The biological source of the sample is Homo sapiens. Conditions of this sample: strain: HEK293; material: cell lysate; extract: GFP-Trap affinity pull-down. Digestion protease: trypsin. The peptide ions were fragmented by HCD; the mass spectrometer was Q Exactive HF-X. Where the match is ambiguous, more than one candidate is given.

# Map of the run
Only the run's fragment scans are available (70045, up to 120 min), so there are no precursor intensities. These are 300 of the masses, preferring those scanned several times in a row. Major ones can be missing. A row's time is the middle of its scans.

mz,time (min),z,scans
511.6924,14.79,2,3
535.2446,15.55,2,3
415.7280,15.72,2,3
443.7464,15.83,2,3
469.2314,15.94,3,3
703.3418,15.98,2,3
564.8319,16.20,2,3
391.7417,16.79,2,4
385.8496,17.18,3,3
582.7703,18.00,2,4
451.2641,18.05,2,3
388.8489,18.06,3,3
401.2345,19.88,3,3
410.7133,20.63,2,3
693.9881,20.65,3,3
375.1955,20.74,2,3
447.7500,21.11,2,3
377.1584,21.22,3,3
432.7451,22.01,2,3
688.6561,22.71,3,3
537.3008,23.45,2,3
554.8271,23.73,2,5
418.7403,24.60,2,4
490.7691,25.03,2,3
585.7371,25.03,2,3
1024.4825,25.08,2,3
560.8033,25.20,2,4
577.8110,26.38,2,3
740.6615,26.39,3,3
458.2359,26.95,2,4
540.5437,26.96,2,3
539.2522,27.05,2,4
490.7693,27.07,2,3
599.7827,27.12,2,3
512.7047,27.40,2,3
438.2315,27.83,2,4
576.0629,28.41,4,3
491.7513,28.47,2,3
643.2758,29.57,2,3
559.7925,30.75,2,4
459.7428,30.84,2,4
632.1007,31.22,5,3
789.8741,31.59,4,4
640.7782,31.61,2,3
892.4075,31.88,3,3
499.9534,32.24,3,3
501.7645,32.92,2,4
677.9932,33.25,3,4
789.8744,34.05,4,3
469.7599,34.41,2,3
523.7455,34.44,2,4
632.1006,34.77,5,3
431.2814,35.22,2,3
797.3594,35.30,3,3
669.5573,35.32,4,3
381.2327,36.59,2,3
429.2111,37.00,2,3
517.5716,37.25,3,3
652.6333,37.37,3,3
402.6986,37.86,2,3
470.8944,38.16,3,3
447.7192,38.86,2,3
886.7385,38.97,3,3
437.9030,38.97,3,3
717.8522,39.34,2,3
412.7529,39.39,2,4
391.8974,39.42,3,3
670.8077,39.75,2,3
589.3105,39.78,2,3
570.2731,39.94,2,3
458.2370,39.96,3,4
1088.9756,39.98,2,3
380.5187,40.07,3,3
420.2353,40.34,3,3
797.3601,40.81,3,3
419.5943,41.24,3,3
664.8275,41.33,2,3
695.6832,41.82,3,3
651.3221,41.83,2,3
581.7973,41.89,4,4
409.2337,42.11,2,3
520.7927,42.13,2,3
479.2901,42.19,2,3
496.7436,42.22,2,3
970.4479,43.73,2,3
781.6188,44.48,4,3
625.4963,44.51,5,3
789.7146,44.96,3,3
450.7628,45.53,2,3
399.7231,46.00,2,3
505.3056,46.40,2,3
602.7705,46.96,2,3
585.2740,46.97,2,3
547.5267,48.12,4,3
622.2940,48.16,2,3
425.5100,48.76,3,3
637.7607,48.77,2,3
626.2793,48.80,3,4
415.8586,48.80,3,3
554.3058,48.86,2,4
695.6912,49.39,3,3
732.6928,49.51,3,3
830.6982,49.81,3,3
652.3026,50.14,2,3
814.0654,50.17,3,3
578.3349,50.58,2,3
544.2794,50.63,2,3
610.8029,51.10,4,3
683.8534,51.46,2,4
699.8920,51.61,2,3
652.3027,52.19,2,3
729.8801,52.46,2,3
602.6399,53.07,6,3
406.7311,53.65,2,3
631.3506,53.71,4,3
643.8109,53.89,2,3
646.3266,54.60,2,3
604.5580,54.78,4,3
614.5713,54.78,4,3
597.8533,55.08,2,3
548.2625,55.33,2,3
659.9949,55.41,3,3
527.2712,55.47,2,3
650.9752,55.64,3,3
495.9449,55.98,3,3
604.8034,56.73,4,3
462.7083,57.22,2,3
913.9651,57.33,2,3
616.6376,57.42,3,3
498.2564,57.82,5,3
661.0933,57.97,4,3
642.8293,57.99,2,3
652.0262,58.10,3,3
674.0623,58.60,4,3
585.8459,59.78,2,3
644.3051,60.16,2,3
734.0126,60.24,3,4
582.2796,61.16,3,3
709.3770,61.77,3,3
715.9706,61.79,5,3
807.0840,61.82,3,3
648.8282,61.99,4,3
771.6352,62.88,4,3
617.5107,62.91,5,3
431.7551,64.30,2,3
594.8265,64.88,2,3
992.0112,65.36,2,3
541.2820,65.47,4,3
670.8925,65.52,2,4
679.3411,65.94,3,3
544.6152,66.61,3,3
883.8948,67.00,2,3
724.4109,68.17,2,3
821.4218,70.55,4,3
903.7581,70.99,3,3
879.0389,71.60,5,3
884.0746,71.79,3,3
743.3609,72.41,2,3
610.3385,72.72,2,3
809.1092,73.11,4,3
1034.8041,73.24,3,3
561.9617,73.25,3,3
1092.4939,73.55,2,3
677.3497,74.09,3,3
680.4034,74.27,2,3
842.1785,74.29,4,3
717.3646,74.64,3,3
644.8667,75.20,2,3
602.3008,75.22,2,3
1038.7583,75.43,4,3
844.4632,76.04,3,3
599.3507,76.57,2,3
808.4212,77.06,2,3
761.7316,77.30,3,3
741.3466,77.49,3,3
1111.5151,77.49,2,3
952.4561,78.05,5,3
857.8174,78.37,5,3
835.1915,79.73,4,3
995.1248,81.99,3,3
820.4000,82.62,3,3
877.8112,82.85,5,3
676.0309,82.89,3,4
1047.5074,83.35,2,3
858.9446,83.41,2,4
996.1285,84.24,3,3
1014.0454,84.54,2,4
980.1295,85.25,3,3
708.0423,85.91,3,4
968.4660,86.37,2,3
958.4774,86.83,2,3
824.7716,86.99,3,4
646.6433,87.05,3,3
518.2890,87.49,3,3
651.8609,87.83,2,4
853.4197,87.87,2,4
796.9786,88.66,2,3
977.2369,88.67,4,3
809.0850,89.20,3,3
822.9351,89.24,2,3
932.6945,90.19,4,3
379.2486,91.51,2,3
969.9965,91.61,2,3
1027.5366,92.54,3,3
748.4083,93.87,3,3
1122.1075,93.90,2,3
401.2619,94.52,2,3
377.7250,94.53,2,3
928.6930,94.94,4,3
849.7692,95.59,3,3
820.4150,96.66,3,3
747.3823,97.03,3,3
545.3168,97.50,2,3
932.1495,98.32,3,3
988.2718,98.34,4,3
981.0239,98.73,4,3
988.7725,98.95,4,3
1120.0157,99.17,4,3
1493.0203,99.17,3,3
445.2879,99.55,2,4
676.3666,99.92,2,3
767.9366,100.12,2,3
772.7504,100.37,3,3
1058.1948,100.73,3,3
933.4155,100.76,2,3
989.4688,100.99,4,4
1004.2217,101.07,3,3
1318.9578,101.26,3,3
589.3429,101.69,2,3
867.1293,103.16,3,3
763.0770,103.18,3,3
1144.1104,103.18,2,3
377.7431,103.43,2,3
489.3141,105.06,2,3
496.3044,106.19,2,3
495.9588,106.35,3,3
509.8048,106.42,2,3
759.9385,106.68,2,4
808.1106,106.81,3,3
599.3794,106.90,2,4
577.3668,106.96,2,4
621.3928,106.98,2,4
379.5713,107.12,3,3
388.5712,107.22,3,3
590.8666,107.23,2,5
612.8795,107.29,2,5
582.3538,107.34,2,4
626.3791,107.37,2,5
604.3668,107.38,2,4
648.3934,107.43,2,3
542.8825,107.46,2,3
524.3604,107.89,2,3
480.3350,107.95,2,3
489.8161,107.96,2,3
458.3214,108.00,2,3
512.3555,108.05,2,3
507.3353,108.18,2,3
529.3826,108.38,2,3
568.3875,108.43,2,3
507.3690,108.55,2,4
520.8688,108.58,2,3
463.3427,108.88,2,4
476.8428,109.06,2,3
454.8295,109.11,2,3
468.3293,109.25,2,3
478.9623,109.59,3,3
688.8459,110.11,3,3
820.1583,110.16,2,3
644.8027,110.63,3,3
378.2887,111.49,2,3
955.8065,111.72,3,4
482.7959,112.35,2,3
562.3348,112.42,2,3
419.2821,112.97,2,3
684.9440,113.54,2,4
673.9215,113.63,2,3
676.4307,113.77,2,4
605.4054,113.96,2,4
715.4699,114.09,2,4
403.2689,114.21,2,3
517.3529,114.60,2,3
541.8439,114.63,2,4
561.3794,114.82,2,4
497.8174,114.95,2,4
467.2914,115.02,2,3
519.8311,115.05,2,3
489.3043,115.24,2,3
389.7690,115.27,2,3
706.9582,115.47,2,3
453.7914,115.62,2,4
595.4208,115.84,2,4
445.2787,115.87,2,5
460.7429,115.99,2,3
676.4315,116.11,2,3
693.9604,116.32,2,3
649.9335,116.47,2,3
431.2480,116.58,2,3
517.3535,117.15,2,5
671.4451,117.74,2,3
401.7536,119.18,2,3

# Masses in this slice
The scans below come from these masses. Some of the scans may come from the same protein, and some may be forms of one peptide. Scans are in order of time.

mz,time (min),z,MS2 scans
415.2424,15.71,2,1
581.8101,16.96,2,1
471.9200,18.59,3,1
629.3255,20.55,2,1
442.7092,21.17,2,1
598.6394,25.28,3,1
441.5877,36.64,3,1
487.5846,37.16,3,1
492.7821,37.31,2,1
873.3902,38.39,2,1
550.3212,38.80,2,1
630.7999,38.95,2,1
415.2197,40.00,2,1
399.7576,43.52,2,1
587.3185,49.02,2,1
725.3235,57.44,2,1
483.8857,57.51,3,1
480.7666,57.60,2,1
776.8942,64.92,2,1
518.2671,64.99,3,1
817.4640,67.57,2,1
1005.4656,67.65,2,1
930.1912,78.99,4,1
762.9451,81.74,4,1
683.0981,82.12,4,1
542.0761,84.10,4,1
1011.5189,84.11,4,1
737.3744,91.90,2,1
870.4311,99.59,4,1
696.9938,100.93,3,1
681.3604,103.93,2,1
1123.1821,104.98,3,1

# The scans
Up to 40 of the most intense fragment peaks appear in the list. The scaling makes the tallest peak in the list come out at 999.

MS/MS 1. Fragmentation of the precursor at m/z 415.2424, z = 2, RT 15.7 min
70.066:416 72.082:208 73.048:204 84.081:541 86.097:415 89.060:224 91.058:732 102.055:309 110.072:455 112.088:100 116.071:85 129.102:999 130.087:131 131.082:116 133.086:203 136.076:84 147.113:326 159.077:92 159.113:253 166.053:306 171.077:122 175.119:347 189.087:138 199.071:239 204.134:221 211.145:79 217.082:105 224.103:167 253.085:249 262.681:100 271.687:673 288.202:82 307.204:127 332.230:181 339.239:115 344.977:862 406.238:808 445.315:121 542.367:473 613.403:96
Peak annotations: {"y1": 147.113, "y2": 204.134, "y3": 332.230, "y4": 445.315, "y5": 542.367, "y5++": 271.687, "y6": 613.403, "y6++": 307.204, "b2": 217.082, "y1-H2O": 129.102, "y1-NH3": 130.087, "b2-H2O": 199.071, "a1": 102.055, "a2": 189.087, "prec-H2O++": 406.238, "internal SA-CO": 131.082, "internal SA": 159.077, "internal PL": 211.145, "internal PLK": 339.239, "imm. P": 70.066, "imm. K-NH3": 84.081, "imm. L/I": 86.097}
Proposed sequence: ESAPLKGK (confident, 99%)

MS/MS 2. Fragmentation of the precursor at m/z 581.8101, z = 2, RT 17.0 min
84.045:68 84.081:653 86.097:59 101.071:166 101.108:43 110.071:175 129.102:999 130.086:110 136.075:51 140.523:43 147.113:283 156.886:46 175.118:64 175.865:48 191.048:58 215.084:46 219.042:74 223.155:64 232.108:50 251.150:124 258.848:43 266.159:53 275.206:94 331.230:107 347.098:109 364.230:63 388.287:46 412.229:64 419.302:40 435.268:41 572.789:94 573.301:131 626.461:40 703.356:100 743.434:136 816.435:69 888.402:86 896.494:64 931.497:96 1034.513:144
Peak annotations: {"y1": 147.113, "y2": 275.206, "y3": 388.287, "y6": 743.434, "y8": 931.497, "y9": 1034.513, "b2": 232.108, "b8": 888.402, "y1-H2O": 129.102, "y1-NH3": 130.086, "b2-NH3": 215.084, "a1": 101.108, "prec-H2O++": 572.789, "prec-NH3++": 573.301, "imm. E-H2O": 84.045, "imm. K-NH3": 84.081, "imm. L/I": 86.097}
Proposed sequence: KCSTPEEIKK (confident, 99%)

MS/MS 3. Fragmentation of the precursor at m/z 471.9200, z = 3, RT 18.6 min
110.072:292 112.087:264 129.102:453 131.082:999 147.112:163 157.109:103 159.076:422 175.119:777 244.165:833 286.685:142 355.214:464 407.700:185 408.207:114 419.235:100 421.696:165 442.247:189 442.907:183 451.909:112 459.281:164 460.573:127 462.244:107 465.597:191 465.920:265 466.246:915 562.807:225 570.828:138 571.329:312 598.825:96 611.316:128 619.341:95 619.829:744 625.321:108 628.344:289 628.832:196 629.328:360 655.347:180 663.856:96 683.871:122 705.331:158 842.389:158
Peak annotations: {"y1": 175.119, "y3": 459.281, "y4++": 286.685, "y5++": 355.214, "y9++": 628.344, "y10++": 663.856, "y10+++": 442.907, "b2": 159.076, "b6": 705.331, "b7": 842.389, "b7++": 421.696, "y1-H2O": 157.109, "y3-NH3": 442.247, "y8-NH3++": 562.807, "y9-H2O++": 619.341, "y9-NH3++": 619.829, "y10-NH3++": 655.347, "b10-H2O++": 611.316, "a2": 131.082, "prec-H2O+++": 465.920, "prec-NH3+++": 466.246, "imm. H": 110.072, "imm. R-NH3": 112.087}
Proposed sequence: SANFREHIQRR (confident, 99%)

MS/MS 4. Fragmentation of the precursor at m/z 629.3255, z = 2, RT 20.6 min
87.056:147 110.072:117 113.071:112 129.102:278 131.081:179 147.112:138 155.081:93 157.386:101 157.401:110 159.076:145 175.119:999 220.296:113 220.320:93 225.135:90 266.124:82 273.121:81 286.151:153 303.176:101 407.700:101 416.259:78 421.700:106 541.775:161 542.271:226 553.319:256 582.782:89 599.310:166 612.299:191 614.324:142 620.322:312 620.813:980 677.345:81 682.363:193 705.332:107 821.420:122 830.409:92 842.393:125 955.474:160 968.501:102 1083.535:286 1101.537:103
Relative to scan 3, the neutral mass is about 156.10 Da lighter. Shared peaks include that scan's b2, b6, b7, b7++ and y1. Shifted by that mass: that scan's y3 to 303.176 (y2 here).
Peak annotations: {"y1": 175.119, "y2": 303.176, "y3": 416.259, "y4": 553.319, "y5": 682.363, "b2": 159.076, "b3": 273.121, "b6": 705.332, "b7": 842.393, "b7++": 421.700, "b8": 955.474, "b9": 1083.535, "b9++": 542.271, "y2-NH3": 286.151, "y7-NH3": 968.501, "y8-NH3++": 541.775, "a2": 131.081, "prec-H2O++": 620.322, "prec-NH3++": 620.813, "imm. N": 87.056, "imm. H": 110.072}
Proposed sequence: SANFREHIQR (confident, 99%)

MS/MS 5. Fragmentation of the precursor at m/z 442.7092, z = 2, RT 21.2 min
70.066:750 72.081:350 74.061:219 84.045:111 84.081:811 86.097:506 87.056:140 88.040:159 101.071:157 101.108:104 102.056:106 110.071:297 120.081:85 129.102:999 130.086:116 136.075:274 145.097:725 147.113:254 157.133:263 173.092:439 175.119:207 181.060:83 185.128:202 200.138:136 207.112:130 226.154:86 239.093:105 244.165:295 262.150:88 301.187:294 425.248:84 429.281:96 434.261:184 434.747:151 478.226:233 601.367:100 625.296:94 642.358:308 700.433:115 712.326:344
Peak annotations: {"y1": 175.119, "y2": 262.150, "y4": 478.226, "y5": 625.296, "y6": 712.326, "b2": 173.092, "a1": 74.061, "a2": 145.097, "imm. E-H2O": 84.045, "imm. E": 102.056, "imm. F": 120.081}
Proposed sequence: TASFSESR (confident, 99%)

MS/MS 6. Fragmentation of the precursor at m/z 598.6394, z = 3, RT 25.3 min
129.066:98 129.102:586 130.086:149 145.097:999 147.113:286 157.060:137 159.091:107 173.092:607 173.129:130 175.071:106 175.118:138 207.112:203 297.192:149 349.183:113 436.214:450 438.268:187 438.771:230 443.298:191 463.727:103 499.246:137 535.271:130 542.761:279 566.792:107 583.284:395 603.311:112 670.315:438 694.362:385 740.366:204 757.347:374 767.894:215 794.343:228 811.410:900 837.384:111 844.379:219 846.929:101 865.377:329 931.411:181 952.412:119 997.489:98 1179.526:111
Peak annotations: {"y1": 147.113, "y4": 443.298, "y13++": 694.362, "y14++": 767.894, "y15++": 811.410, "y16++": 846.929, "b2": 173.092, "y1-H2O": 129.102, "y1-NH3": 130.086, "a2": 145.097, "internal PAK": 297.192}
Proposed sequence: TASFSESRADEVAPAKK (probable, 90%)

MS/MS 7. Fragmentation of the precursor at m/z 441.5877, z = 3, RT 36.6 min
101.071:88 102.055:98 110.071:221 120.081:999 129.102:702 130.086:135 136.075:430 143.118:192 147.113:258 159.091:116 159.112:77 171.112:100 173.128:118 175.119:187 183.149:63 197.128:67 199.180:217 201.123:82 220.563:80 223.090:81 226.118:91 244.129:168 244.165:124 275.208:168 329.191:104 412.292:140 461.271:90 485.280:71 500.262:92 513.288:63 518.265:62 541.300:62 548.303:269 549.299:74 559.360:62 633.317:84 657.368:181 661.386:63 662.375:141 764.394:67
Peak annotations: {"y1": 147.113, "y2": 275.208, "y4": 461.271, "y5": 548.303, "y6": 661.386, "y7": 764.394, "b4": 412.292, "b5": 559.360, "b6": 662.375, "y1-H2O": 129.102, "y1-NH3": 130.086, "imm. F": 120.081}
Proposed sequence: KAVIFCLSADKK (confident, 99%)

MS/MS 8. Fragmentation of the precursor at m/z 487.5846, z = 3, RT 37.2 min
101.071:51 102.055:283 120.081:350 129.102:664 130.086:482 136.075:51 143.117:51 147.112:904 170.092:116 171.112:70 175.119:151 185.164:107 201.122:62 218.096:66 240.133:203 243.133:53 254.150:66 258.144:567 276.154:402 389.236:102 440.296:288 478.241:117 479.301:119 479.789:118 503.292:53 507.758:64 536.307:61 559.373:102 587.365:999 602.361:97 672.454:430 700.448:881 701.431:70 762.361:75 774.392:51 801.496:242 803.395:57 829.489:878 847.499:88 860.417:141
Peak annotations: {"y1": 147.112, "y2": 276.154, "y1-H2O": 129.102, "y1-NH3": 130.086, "y2-H2O": 258.144, "y8-NH3++": 507.758, "a2": 218.096, "imm. Q": 101.071, "imm. E": 102.055}
Proposed sequence: NMAIQQELEKEK (possible, 60%); else KNGKTDQGENLEK (unlikely, 10%); else something unlisted (unlikely, 30%)
Another sequence also explains some of the peaks.
Likely also present: RVAIFIEK, 2+, precursor 488.30. Ions: b4 440.296, y4 536.307, b5 587.365, b6 700.448, b7 829.489

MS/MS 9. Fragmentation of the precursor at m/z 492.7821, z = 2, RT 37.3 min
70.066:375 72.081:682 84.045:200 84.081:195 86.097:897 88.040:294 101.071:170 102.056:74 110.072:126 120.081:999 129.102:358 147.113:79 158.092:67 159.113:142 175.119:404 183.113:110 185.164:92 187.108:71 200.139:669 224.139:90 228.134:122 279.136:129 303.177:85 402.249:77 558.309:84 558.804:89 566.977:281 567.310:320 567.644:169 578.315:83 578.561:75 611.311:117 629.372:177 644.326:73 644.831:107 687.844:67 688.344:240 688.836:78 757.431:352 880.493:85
Peak annotations: {"y1": 175.119, "y2": 303.177, "y3": 402.249, "y5": 629.372, "y6": 757.431, "b2": 228.134, "y1-NH3": 158.092, "a2": 200.139, "imm. V": 72.081, "imm. Q-NH3": 84.045, "imm. L/I": 86.097, "imm. Q": 101.071}
Proposed sequence: NIQNLVQR (confident, 99%)

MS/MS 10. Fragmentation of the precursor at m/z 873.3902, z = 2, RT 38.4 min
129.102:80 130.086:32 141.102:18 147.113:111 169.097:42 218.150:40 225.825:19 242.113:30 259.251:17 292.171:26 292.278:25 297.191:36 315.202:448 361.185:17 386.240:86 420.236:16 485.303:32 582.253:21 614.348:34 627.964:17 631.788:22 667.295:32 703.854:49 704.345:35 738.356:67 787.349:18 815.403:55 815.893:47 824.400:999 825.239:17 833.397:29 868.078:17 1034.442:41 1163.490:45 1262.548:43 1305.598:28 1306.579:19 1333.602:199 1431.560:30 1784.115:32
Peak annotations: {"y1": 147.113, "y2": 218.150, "y3": 315.202, "y4": 386.240, "y5": 485.303, "y6": 614.348, "y13++": 703.854, "y14++": 787.349, "y1-H2O": 129.102, "y1-NH3": 130.086, "y3-H2O": 297.191, "y14-H3PO4++": 738.356, "b3-H3PO4": 242.113, "b10-H3PO4": 1034.442, "b11-H3PO4": 1163.490, "b11-H3PO4++": 582.253, "b12-H3PO4++": 631.788, "b13-H3PO4": 1333.602, "prec-H3PO4++": 824.400, "internal AP-CO": 141.102, "internal AP": 169.097}
Proposed sequence: TAS(+79.97)FSESRADEVAPAK (probable, 90%); else TASFSES(+79.97)RADEVAPAK (unlikely, 5%)
These differ only in where the modification sits.

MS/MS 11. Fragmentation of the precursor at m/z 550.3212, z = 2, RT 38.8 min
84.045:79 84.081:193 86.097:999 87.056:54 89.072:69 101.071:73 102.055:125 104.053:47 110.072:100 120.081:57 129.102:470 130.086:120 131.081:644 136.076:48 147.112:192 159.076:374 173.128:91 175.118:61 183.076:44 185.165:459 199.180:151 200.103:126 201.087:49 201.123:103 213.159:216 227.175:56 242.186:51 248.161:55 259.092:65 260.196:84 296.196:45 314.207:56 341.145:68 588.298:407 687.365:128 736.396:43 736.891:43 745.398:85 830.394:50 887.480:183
Peak annotations: {"y1": 147.112, "y2": 248.161, "y5": 588.298, "y6": 687.365, "y8": 887.480, "b2": 213.159, "b3": 314.207, "y1-H2O": 129.102, "y1-NH3": 130.086, "b3-H2O": 296.196, "a2": 185.165, "internal VT-CO": 173.128, "internal VT": 201.123, "internal PQD": 341.145, "imm. Q-NH3": 84.045, "imm. K-NH3": 84.081, "imm. L/I": 86.097, "imm. Q": 101.071}
Proposed sequence: IVTVVPQDTK (confident, 99%)

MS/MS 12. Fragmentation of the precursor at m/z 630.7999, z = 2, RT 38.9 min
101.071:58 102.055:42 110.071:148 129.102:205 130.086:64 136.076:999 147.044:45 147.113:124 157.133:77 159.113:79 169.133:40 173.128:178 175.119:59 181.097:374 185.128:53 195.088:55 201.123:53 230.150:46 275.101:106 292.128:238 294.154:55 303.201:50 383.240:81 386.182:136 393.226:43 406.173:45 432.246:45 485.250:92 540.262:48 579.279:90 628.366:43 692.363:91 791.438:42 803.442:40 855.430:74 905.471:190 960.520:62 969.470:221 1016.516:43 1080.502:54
Peak annotations: {"y1": 147.113, "y3": 303.201, "y4": 432.246, "y5": 579.279, "y6": 692.363, "y7": 855.430, "y8": 969.470, "b2": 292.128, "b3": 406.173, "y1-H2O": 129.102, "y1-NH3": 130.086, "y6-CH4SO": 628.366, "y8-CH4SO": 905.471, "y9-NH3": 1080.502, "y9-H2O++": 540.262, "b2-NH3": 275.101, "imm. Q": 101.071, "imm. E": 102.055, "imm. Y": 136.076}
Proposed sequence: YQNYIM(+15.99)EGVK (confident, 99%)

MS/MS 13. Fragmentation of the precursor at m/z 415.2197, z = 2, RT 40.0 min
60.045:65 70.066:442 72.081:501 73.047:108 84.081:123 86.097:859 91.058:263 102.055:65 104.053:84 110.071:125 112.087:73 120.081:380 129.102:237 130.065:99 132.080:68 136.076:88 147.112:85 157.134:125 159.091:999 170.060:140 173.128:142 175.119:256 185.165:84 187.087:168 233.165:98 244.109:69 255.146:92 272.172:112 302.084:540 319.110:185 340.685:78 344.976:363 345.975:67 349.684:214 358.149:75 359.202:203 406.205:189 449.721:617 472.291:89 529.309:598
Peak annotations: {"y1": 175.119, "y2": 272.172, "y3": 359.202, "y4": 472.291, "y5": 529.309, "b4": 358.149, "y2-NH3": 255.146, "y6-NH3++": 349.684, "internal GW": 244.109, "imm. S": 60.045, "imm. P": 70.066, "imm. L/I": 86.097, "imm. R-NH3": 112.087, "imm. W": 159.091}
Proposed sequence: GGWGISPR (confident, 99%)

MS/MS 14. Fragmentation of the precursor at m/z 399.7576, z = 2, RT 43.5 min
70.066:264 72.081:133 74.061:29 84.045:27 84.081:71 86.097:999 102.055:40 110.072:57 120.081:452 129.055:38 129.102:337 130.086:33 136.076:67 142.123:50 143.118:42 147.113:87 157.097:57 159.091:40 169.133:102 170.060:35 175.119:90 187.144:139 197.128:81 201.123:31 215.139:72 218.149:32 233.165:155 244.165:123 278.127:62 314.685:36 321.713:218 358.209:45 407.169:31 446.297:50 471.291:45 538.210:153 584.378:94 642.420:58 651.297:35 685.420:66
Peak annotations: {"y1": 147.113, "y2": 244.165, "y3": 358.209, "y4": 471.291, "y5": 584.378, "y6": 685.420, "b2": 215.139, "y1-H2O": 129.102, "y1-NH3": 130.086, "b2-H2O": 197.128, "a2": 187.144, "imm. P": 70.066, "imm. T": 74.061, "imm. K-NH3": 84.081, "imm. L/I": 86.097}
Proposed sequence: LTLLNPK (probable, 95%)

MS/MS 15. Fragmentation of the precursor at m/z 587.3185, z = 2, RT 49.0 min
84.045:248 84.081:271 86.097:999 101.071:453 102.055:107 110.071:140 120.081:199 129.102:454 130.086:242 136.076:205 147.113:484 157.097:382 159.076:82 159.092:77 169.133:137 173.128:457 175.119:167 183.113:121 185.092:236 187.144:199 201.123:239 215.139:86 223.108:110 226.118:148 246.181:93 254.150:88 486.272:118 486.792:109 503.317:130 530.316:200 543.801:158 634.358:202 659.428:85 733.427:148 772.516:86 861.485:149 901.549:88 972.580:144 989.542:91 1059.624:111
Peak annotations: {"y1": 147.113, "y2": 246.181, "y5": 503.317, "y6": 634.358, "y7": 733.427, "y8": 861.485, "y9": 989.542, "y10++": 543.801, "b2": 185.092, "y1-H2O": 129.102, "y1-NH3": 130.086, "y9-H2O++": 486.272, "a2": 157.097, "internal SL-CO": 173.128, "internal SL-H2O": 183.113, "internal SL": 201.123, "internal PQ": 226.118, "imm. Q-NH3": 84.045, "imm. K-NH3": 84.081, "imm. L/I": 86.097, "imm. Q": 101.071}
Proposed sequence: SPQQVMGSLVK (confident, 99%)

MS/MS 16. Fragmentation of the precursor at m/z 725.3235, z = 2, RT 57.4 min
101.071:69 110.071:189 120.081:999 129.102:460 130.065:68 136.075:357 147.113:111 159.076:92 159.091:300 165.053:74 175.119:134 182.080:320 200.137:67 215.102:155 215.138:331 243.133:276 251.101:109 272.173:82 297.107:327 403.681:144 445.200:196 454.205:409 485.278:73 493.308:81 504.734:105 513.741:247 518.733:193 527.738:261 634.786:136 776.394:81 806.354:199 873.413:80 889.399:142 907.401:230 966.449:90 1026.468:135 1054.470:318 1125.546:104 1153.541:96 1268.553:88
Peak annotations: {"y1": 182.080, "y2": 297.107, "b6": 806.354, "b6++": 403.681, "b7": 907.401, "b7++": 454.205, "b8": 1054.470, "b8++": 527.738, "b9": 1153.541, "b10": 1268.553, "b10++": 634.786, "b7-H2O": 889.399, "b7-H2O++": 445.200, "b8-H2O++": 518.733, "a9": 1125.546, "internal VD": 215.102, "internal SY": 251.101, "imm. H": 110.071, "imm. F": 120.081, "imm. Y": 136.075}
Proposed sequence: HRFSYDTFVDY (confident, 99%)

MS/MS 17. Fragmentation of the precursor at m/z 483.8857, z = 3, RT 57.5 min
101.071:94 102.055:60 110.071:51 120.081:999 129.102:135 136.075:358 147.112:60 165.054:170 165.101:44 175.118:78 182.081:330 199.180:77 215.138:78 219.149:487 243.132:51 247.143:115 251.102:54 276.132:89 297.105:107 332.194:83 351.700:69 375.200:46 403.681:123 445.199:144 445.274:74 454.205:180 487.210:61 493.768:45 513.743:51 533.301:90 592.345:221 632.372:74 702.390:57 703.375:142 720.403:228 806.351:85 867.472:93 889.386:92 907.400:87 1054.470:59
Same neutral mass as scan 16, at another charge and at about the same time. Recurring here: scan 16's b6, b6++, b7, b7++, b8, y1 and y2.
Peak annotations: {"y1": 182.081, "y2": 297.105, "b6": 806.351, "b6++": 403.681, "b7": 907.400, "b7++": 454.205, "b8": 1054.470, "b7-H2O": 889.386, "b7-H2O++": 445.199, "internal FV-CO": 219.149, "internal FV": 247.143, "internal SY": 251.102, "imm. H": 110.071, "imm. F": 120.081, "imm. Y": 136.075}
Proposed sequence: HRFSYDTFVDY (confident, 99%)

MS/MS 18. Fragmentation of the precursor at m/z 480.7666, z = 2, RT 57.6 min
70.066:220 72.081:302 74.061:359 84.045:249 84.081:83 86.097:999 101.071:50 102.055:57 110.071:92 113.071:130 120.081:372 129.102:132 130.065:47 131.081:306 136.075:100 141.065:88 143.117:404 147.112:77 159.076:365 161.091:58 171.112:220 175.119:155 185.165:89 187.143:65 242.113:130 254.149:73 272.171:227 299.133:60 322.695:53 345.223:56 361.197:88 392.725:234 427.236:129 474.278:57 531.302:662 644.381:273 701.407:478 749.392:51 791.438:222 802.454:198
Peak annotations: {"y2": 361.197, "y3": 474.278, "y4": 531.302, "y5": 644.381, "y5++": 322.695, "y6": 701.407, "y7": 802.454, "b2": 159.076, "y7-H2O++": 392.725, "b2-H2O": 141.065, "b3-H2O": 242.113, "b4-H2O": 299.133, "a2": 131.081, "internal GL-CO": 143.117, "internal GL": 171.112, "imm. T": 74.061, "imm. L/I": 86.097}
Proposed sequence: ASTGLGIRW (confident, 99%)

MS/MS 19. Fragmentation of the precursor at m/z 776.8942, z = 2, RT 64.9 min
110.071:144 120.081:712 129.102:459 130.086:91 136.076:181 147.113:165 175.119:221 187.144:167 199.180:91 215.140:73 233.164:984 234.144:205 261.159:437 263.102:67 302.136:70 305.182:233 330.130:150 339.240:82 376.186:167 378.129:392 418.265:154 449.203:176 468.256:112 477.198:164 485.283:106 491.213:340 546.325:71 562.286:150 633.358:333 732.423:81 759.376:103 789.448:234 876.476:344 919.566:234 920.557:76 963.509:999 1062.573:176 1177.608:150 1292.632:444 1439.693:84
Peak annotations: {"y1": 147.113, "y2": 234.144, "y3": 305.182, "y4": 418.265, "y5": 546.325, "y6": 633.358, "y7": 732.423, "y8": 789.448, "y9": 876.476, "y10": 963.509, "y11": 1062.573, "y12": 1177.608, "y13": 1292.632, "y14": 1439.693, "b2": 261.159, "b3": 376.186, "b4": 491.213, "y1-H2O": 129.102, "y1-NH3": 130.086, "a2": 233.164, "internal FD": 263.102, "internal DVS": 302.136, "internal DDV": 330.130, "internal FDD": 378.129, "internal FDDV": 477.198, "imm. F": 120.081}
Proposed sequence: IFDDVSSGVSQLASK (confident, 99%)

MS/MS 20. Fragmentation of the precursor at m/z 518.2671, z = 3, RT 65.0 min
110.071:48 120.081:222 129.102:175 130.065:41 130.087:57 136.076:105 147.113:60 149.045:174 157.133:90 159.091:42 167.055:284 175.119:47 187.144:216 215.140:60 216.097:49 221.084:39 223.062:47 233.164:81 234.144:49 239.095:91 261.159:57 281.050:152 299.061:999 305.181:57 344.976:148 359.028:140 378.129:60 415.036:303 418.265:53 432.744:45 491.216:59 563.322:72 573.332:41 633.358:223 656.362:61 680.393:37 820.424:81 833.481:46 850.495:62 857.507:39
Same neutral mass as scan 19, in a different charge state and at about the same time. Recurring here: that scan's b2, b4, y1, y2, y3, y4 and y6.
Peak annotations: {"y1": 147.113, "y2": 234.144, "y3": 305.181, "y4": 418.265, "y6": 633.358, "b2": 261.159, "b4": 491.216, "y1-H2O": 129.102, "y1-NH3": 130.087, "a2": 233.164, "imm. F": 120.081}
Proposed sequence: IFDDVSSGVSQLASK (confident, 99%)

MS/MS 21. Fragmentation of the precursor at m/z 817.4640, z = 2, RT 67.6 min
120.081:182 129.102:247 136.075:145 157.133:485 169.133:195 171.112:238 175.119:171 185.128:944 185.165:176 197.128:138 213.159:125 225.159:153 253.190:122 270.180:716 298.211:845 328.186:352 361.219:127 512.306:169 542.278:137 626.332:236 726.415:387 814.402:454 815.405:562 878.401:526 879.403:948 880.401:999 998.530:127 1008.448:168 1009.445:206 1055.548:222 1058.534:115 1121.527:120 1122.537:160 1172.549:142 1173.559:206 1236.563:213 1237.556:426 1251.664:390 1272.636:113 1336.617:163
Peak annotations: {"y7": 726.415, "y11": 998.530, "y12": 1055.548, "y14": 1251.664, "y14++": 626.332, "b2": 171.112, "b3": 270.180, "y1-H2O": 129.102}
Proposed sequence: GLVLPVGGGSAPGPLQSK (probable, 90%)
Likely also present: AILVDLEPGTM(+15.99)DSVR, 2+, precursor 816.42. Ions: y1 175.119, b2 185.128, b3 298.211, y3 361.219, b5 512.306, y8 878.401

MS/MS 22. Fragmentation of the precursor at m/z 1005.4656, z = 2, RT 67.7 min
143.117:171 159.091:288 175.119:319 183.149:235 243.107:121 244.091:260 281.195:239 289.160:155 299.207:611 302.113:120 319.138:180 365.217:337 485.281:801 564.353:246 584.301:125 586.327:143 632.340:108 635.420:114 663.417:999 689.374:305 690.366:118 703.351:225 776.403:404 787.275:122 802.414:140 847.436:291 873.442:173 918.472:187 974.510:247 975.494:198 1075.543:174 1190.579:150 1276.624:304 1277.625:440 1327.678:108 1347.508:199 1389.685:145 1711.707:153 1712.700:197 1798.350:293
Peak annotations: {"y2": 319.138, "y11": 1347.508, "y15": 1711.707, "b3": 299.207, "b6": 564.353, "b7": 663.417, "y2-NH3": 302.113, "b3-H2O": 281.195, "a7": 635.420, "internal AVPP": 365.217, "imm. W": 159.091, "y15 13C": 1712.700}
Proposed sequence: KAVPPAVPTDDGWDNQNW (possible, 60%); else something unlisted (possible, 40%)

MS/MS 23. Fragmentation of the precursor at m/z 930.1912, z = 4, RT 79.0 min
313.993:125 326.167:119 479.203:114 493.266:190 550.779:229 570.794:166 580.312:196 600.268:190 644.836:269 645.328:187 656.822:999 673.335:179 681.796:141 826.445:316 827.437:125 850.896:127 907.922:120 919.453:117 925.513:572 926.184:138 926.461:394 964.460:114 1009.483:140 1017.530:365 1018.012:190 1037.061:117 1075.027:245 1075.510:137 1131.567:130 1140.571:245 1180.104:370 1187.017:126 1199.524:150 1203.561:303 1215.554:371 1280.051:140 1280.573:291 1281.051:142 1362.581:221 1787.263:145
Peak annotations: {"y9++": 493.266, "y10++": 550.779, "y12++": 656.822, "y15++": 850.896, "y22++": 1215.554, "y23++": 1280.051, "b7": 826.445, "b8": 925.513, "b10++": 580.312, "b11++": 644.836, "b12++": 673.335, "b18++": 1009.483, "b21++": 1203.561, "internal EVP": 326.167}
Proposed sequence: ALDRLQEVPHEGPMCDLLWSDPDDRGGWGISPR (probable, 90%)

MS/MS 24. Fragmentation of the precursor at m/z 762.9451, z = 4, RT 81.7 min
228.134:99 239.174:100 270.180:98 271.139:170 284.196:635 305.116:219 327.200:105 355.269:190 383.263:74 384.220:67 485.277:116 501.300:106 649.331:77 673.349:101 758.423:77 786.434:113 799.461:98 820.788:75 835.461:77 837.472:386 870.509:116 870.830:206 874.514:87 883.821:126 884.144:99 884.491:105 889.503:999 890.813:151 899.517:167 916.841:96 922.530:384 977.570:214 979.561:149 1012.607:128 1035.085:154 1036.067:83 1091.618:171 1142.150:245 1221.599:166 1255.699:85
Peak annotations: {"y15++": 835.461, "y16++": 899.517, "y18++": 977.570, "y19++": 1035.085, "y20++": 1091.618, "y21++": 1142.150, "y22+++": 799.461, "y23++": 1255.699, "y23+++": 837.472, "y24+++": 870.509, "y25+++": 889.503, "y26+++": 922.530, "b3": 284.196, "b4": 383.263, "y9-H2O": 884.491, "b17-H2O++": 874.514, "a4": 355.269, "internal NL": 228.134, "internal GLV": 270.180, "internal GVN": 271.139, "internal VNL": 327.200, "internal GVNL": 384.220}
Proposed sequence: LGLVGVNLTLDGVKSWLKPRLGQEATVGK (probable, 90%)
Likely also present: GDINILLIGDPSVAK, 2+, precursor 762.94. Ions: y5 501.300, y7 673.349, y8 786.434, y10 1012.607

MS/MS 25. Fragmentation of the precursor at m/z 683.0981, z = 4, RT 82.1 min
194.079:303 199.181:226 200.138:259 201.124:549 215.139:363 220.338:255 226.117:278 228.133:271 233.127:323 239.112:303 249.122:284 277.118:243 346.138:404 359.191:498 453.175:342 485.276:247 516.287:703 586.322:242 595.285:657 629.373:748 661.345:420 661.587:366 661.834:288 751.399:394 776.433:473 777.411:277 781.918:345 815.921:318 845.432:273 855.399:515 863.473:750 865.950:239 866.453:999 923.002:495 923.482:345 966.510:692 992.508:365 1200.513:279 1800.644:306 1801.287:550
Peak annotations: {"y3": 359.191, "y8": 966.510, "y23++++": 661.345, "y17-H2O++": 992.508}
Proposed sequence: SPQQVMGSLVKDFFAQQQHLTPDK (possible, 60%); else something unlisted (possible, 40%)

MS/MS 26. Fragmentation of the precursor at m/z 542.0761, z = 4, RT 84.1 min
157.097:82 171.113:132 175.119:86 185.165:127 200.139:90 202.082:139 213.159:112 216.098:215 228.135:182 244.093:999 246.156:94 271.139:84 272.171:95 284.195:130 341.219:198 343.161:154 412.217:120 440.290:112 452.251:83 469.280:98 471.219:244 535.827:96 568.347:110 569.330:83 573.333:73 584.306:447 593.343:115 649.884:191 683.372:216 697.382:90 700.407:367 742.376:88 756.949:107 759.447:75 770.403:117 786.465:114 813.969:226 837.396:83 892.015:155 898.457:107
Compared with scan 24, the neutral mass is about 883.48 Da lighter. Recurring here: that scan's b3. Shifted by that mass, divided by the ion's charge: scan 24's y18++ to 535.827 (y9++ here), y19++ to 593.343 (y10++ here), y20++ to 649.884 (y11++ here), y21++ to 700.407 (y12++ here), y23++ to 813.969 (y14++ here).
Peak annotations: {"y1": 175.119, "y2": 272.171, "y6": 786.465, "y9++": 535.827, "y10++": 593.343, "y11++": 649.884, "y12++": 700.407, "y13++": 756.949, "y14++": 813.969, "y16++": 892.015, "b2": 171.113, "b3": 284.195, "b5": 440.290, "internal GVN": 271.139}
Proposed sequence: LGLVGVNLTLDGVKSWLKPR (confident, 99%)

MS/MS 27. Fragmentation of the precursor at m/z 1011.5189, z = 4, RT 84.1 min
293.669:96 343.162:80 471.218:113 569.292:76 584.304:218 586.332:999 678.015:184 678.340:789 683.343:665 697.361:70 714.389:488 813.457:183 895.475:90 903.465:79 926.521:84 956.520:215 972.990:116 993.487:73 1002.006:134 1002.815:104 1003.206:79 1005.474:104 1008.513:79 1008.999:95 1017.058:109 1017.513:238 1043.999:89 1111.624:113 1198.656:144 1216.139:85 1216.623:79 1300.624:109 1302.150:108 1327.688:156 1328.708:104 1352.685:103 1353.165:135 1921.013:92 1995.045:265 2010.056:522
Peak annotations: nothing assigned
Proposed sequence: none found

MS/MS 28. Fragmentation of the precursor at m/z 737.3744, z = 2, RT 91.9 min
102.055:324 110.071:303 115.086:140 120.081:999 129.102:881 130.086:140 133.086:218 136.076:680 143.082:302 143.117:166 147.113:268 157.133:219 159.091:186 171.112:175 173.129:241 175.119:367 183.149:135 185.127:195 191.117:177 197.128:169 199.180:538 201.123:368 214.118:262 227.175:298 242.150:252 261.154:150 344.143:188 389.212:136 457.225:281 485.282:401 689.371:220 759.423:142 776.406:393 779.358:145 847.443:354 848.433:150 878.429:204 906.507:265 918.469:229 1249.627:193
Peak annotations: nothing assigned
Proposed sequence: unidentified

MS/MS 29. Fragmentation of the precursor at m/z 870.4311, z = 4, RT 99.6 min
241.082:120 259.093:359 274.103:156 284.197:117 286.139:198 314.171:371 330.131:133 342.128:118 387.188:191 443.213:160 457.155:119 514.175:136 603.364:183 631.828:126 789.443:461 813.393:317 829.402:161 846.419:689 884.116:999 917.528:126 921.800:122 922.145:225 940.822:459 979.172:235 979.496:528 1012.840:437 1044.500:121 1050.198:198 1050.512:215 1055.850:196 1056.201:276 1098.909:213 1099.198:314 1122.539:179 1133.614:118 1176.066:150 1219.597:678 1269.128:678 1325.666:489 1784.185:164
Peak annotations: {"y5": 603.364, "y6": 789.443, "y7": 917.528, "y9": 1133.614, "y10++": 631.828, "y19++": 1176.066, "y20++": 1219.597, "y20+++": 813.393, "y21++": 1269.128, "y21+++": 846.419, "y22++": 1325.666, "y22+++": 884.116, "y23+++": 921.800, "y24+++": 940.822, "y25+++": 979.172, "y26+++": 1012.840, "y27+++": 1055.850, "y29+++": 1122.539, "b3": 314.171, "b4": 443.213, "b8": 829.402, "b19++": 1044.500, "internal EE-H2O": 241.082, "internal EE": 259.093, "internal TDG": 274.103, "internal GII": 284.197, "internal DGI": 286.139, "internal AEE": 330.131, "internal TDGI": 387.188}
Proposed sequence: LAEETDGIIVSNDQFRDLAEESEKWMAIIR (confident, 99%)

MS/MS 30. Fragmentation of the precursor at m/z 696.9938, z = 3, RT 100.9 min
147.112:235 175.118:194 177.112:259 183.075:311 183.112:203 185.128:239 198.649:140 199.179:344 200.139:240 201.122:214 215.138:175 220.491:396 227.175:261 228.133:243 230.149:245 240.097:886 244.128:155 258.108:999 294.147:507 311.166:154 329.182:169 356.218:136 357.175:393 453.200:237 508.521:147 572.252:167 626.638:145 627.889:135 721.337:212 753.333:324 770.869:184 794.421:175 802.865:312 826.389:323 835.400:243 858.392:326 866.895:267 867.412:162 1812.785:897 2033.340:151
Peak annotations: {"y1": 147.112, "y2": 294.147, "y12++": 753.333, "y13++": 802.865, "y14++": 866.895, "b3": 258.108, "b4": 357.175, "y2-CH4SO": 230.149, "y12-CH4SO++": 721.337, "y13-CH4SO++": 770.869, "y14-NH3++": 858.392, "b2-H2O": 183.075, "b3-H2O": 240.097, "a4": 329.182, "internal SGV": 244.128}
Proposed sequence: (+42.01)-ASGVQVADEVCRIFYDM(+15.99)K (probable, 90%)

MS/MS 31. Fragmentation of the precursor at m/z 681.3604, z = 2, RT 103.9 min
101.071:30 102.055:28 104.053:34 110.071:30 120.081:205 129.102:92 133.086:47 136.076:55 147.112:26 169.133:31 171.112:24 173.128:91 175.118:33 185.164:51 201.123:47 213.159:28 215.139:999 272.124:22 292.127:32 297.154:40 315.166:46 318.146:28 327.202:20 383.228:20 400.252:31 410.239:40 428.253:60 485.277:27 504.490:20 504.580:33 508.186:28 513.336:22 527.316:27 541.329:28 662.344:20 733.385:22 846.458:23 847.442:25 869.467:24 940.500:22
Peak annotations: {"y2": 215.139, "y3": 318.146, "b2": 171.112, "b4": 315.166, "b5": 428.253, "b6": 541.329, "b4-H2O": 297.154, "b5-H2O": 410.239, "a5": 400.252, "a6": 513.336, "internal SL-CO": 173.128, "internal IV-CO": 185.164, "internal SL": 201.123, "internal IV": 213.159, "imm. E": 102.055, "imm. F": 120.081}
Proposed sequence: LGGSLIVAFEGCPV (probable, 90%)

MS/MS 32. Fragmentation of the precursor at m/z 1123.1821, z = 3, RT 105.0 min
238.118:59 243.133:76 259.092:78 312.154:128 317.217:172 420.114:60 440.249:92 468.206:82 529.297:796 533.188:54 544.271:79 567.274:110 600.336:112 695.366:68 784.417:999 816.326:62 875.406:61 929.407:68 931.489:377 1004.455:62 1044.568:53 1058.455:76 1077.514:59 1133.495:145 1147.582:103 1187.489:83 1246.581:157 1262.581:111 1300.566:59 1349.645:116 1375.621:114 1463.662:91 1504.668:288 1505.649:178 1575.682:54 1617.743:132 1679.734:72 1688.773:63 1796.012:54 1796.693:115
Peak annotations: {"y3": 317.217, "y5": 529.297, "y6": 600.336, "y8": 784.417, "y9": 931.489, "y10": 1044.568, "y11": 1147.582, "y13": 1349.645, "y14": 1463.662, "y16": 1679.734, "b5": 544.271, "b8": 875.406, "b9": 1004.455, "b10": 1133.495, "b11": 1246.581, "b12": 1375.621, "b13": 1504.668, "b14": 1617.743, "b15": 1688.773, "y15-NH3": 1575.682, "internal EL": 243.133, "internal EE": 259.092, "internal PDV": 312.154, "internal NSDC": 420.114, "internal PDVK": 440.249, "internal PSAPD": 468.206, "internal PSAPDV": 567.274}
Proposed sequence: IGFPETTEEELEEIASENSDCIFPSAPDVKA (confident, 99%)

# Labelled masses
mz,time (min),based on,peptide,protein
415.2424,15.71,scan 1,ESAPLKGK,KHNYN
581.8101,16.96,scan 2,KCSTPEEIKK,DSTN
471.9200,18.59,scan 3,SANFREHIQRR,RNF114
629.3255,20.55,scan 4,SANFREHIQR,RNF114
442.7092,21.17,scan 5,TASFSESR,ACLY
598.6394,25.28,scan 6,TASFSESRADEVAPAKK,ACLY
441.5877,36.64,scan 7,KAVIFCLSADKK,DSTN
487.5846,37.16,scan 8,NMAIQQELEKEK (uncertain),"STAMBP, if the peptide is right"
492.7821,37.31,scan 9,NIQNLVQR,CIAO3
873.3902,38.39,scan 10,TAS(+79.97)FSESRADEVAPAK (site uncertain),ACLY
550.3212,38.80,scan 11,IVTVVPQDTK,ELP1
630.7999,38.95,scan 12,YQNYIM(+15.99)EGVK,RNF114
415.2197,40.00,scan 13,GGWGISPR,PPP2CA (or a close relative)
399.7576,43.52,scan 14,LTLLNPK,ACLY
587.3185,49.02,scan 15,SPQQVMGSLVK,CIAO3 (or a close relative)
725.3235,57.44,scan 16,HRFSYDTFVDY,RNF114
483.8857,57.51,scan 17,HRFSYDTFVDY,RNF114
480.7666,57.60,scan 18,ASTGLGIRW,CIAO3
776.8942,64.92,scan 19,IFDDVSSGVSQLASK,ARFGAP1
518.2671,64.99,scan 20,IFDDVSSGVSQLASK,ARFGAP1
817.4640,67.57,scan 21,GLVLPVGGGSAPGPLQSK,MED25
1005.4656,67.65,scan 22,KAVPPAVPTDDGWDNQNW (uncertain),"ARFGAP1, if the peptide is right"
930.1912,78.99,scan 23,ALDRLQEVPHEGPMCDLLWSDPDDRGGWGISPR,PPP2CA (or a close relative)
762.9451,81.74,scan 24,LGLVGVNLTLDGVKSWLKPRLGQEATVGK,ACLY
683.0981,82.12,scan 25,SPQQVMGSLVKDFFAQQQHLTPDK (uncertain),"CIAO3, if the peptide is right"
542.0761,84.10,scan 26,LGLVGVNLTLDGVKSWLKPR,ACLY
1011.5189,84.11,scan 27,no label,-
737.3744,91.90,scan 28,no label,-
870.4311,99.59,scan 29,LAEETDGIIVSNDQFRDLAEESEKWMAIIR,KHNYN
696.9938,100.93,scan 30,(+42.01)-ASGVQVADEVCRIFYDM(+15.99)K,DSTN
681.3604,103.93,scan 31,LGGSLIVAFEGCPV,DSTN
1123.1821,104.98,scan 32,IGFPETTEEELEEIASENSDCIFPSAPDVKA,STRAP

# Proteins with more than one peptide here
- Scans 1 and 29: 2 peptides of Protein KHNYN (KHNYN, O15037). These scans cover residues 298-305 and 531-560 of its 678 residues.
- Scans 2, 7, 30 and 31: 4 peptides of Destrin (DSTN, P60981). These scans cover residues 2-19, 22-31, 34-45 and 152-165 of its 165 residues.
- Scans 3, 4, 12, 16 and 17: 4 peptides of E3 ubiquitin-protein ligase RNF114 (RNF114, Q9Y508). These scans cover residues 113-122 and 188-209 of its 228 residues.
- Scans 5, 6, 10, 14, 24 and 26: 6 peptides of ATP-citrate synthase (ACLY, P53396). These scans cover residues 69-97, 266-272 and 453-469 of its 1101 residues.
- Scans 9, 15 and 18: 3 peptides of Cytosolic iron-sulfur assembly component 3 (CIAO3, Q9H6Q4). These scans cover residues 214-224, 372-379 and 468-476 of its 476 residues. 1 of the peptides could also come from a close relative. Scan 25 may belong here too.
- Scans 13 and 23: 2 peptides of Serine/threonine-protein phosphatase 2A catalytic subunit alpha isoform (PPP2CA, P67775). These scans cover residues 182-214 of its 309 residues. Each could also come from a close relative.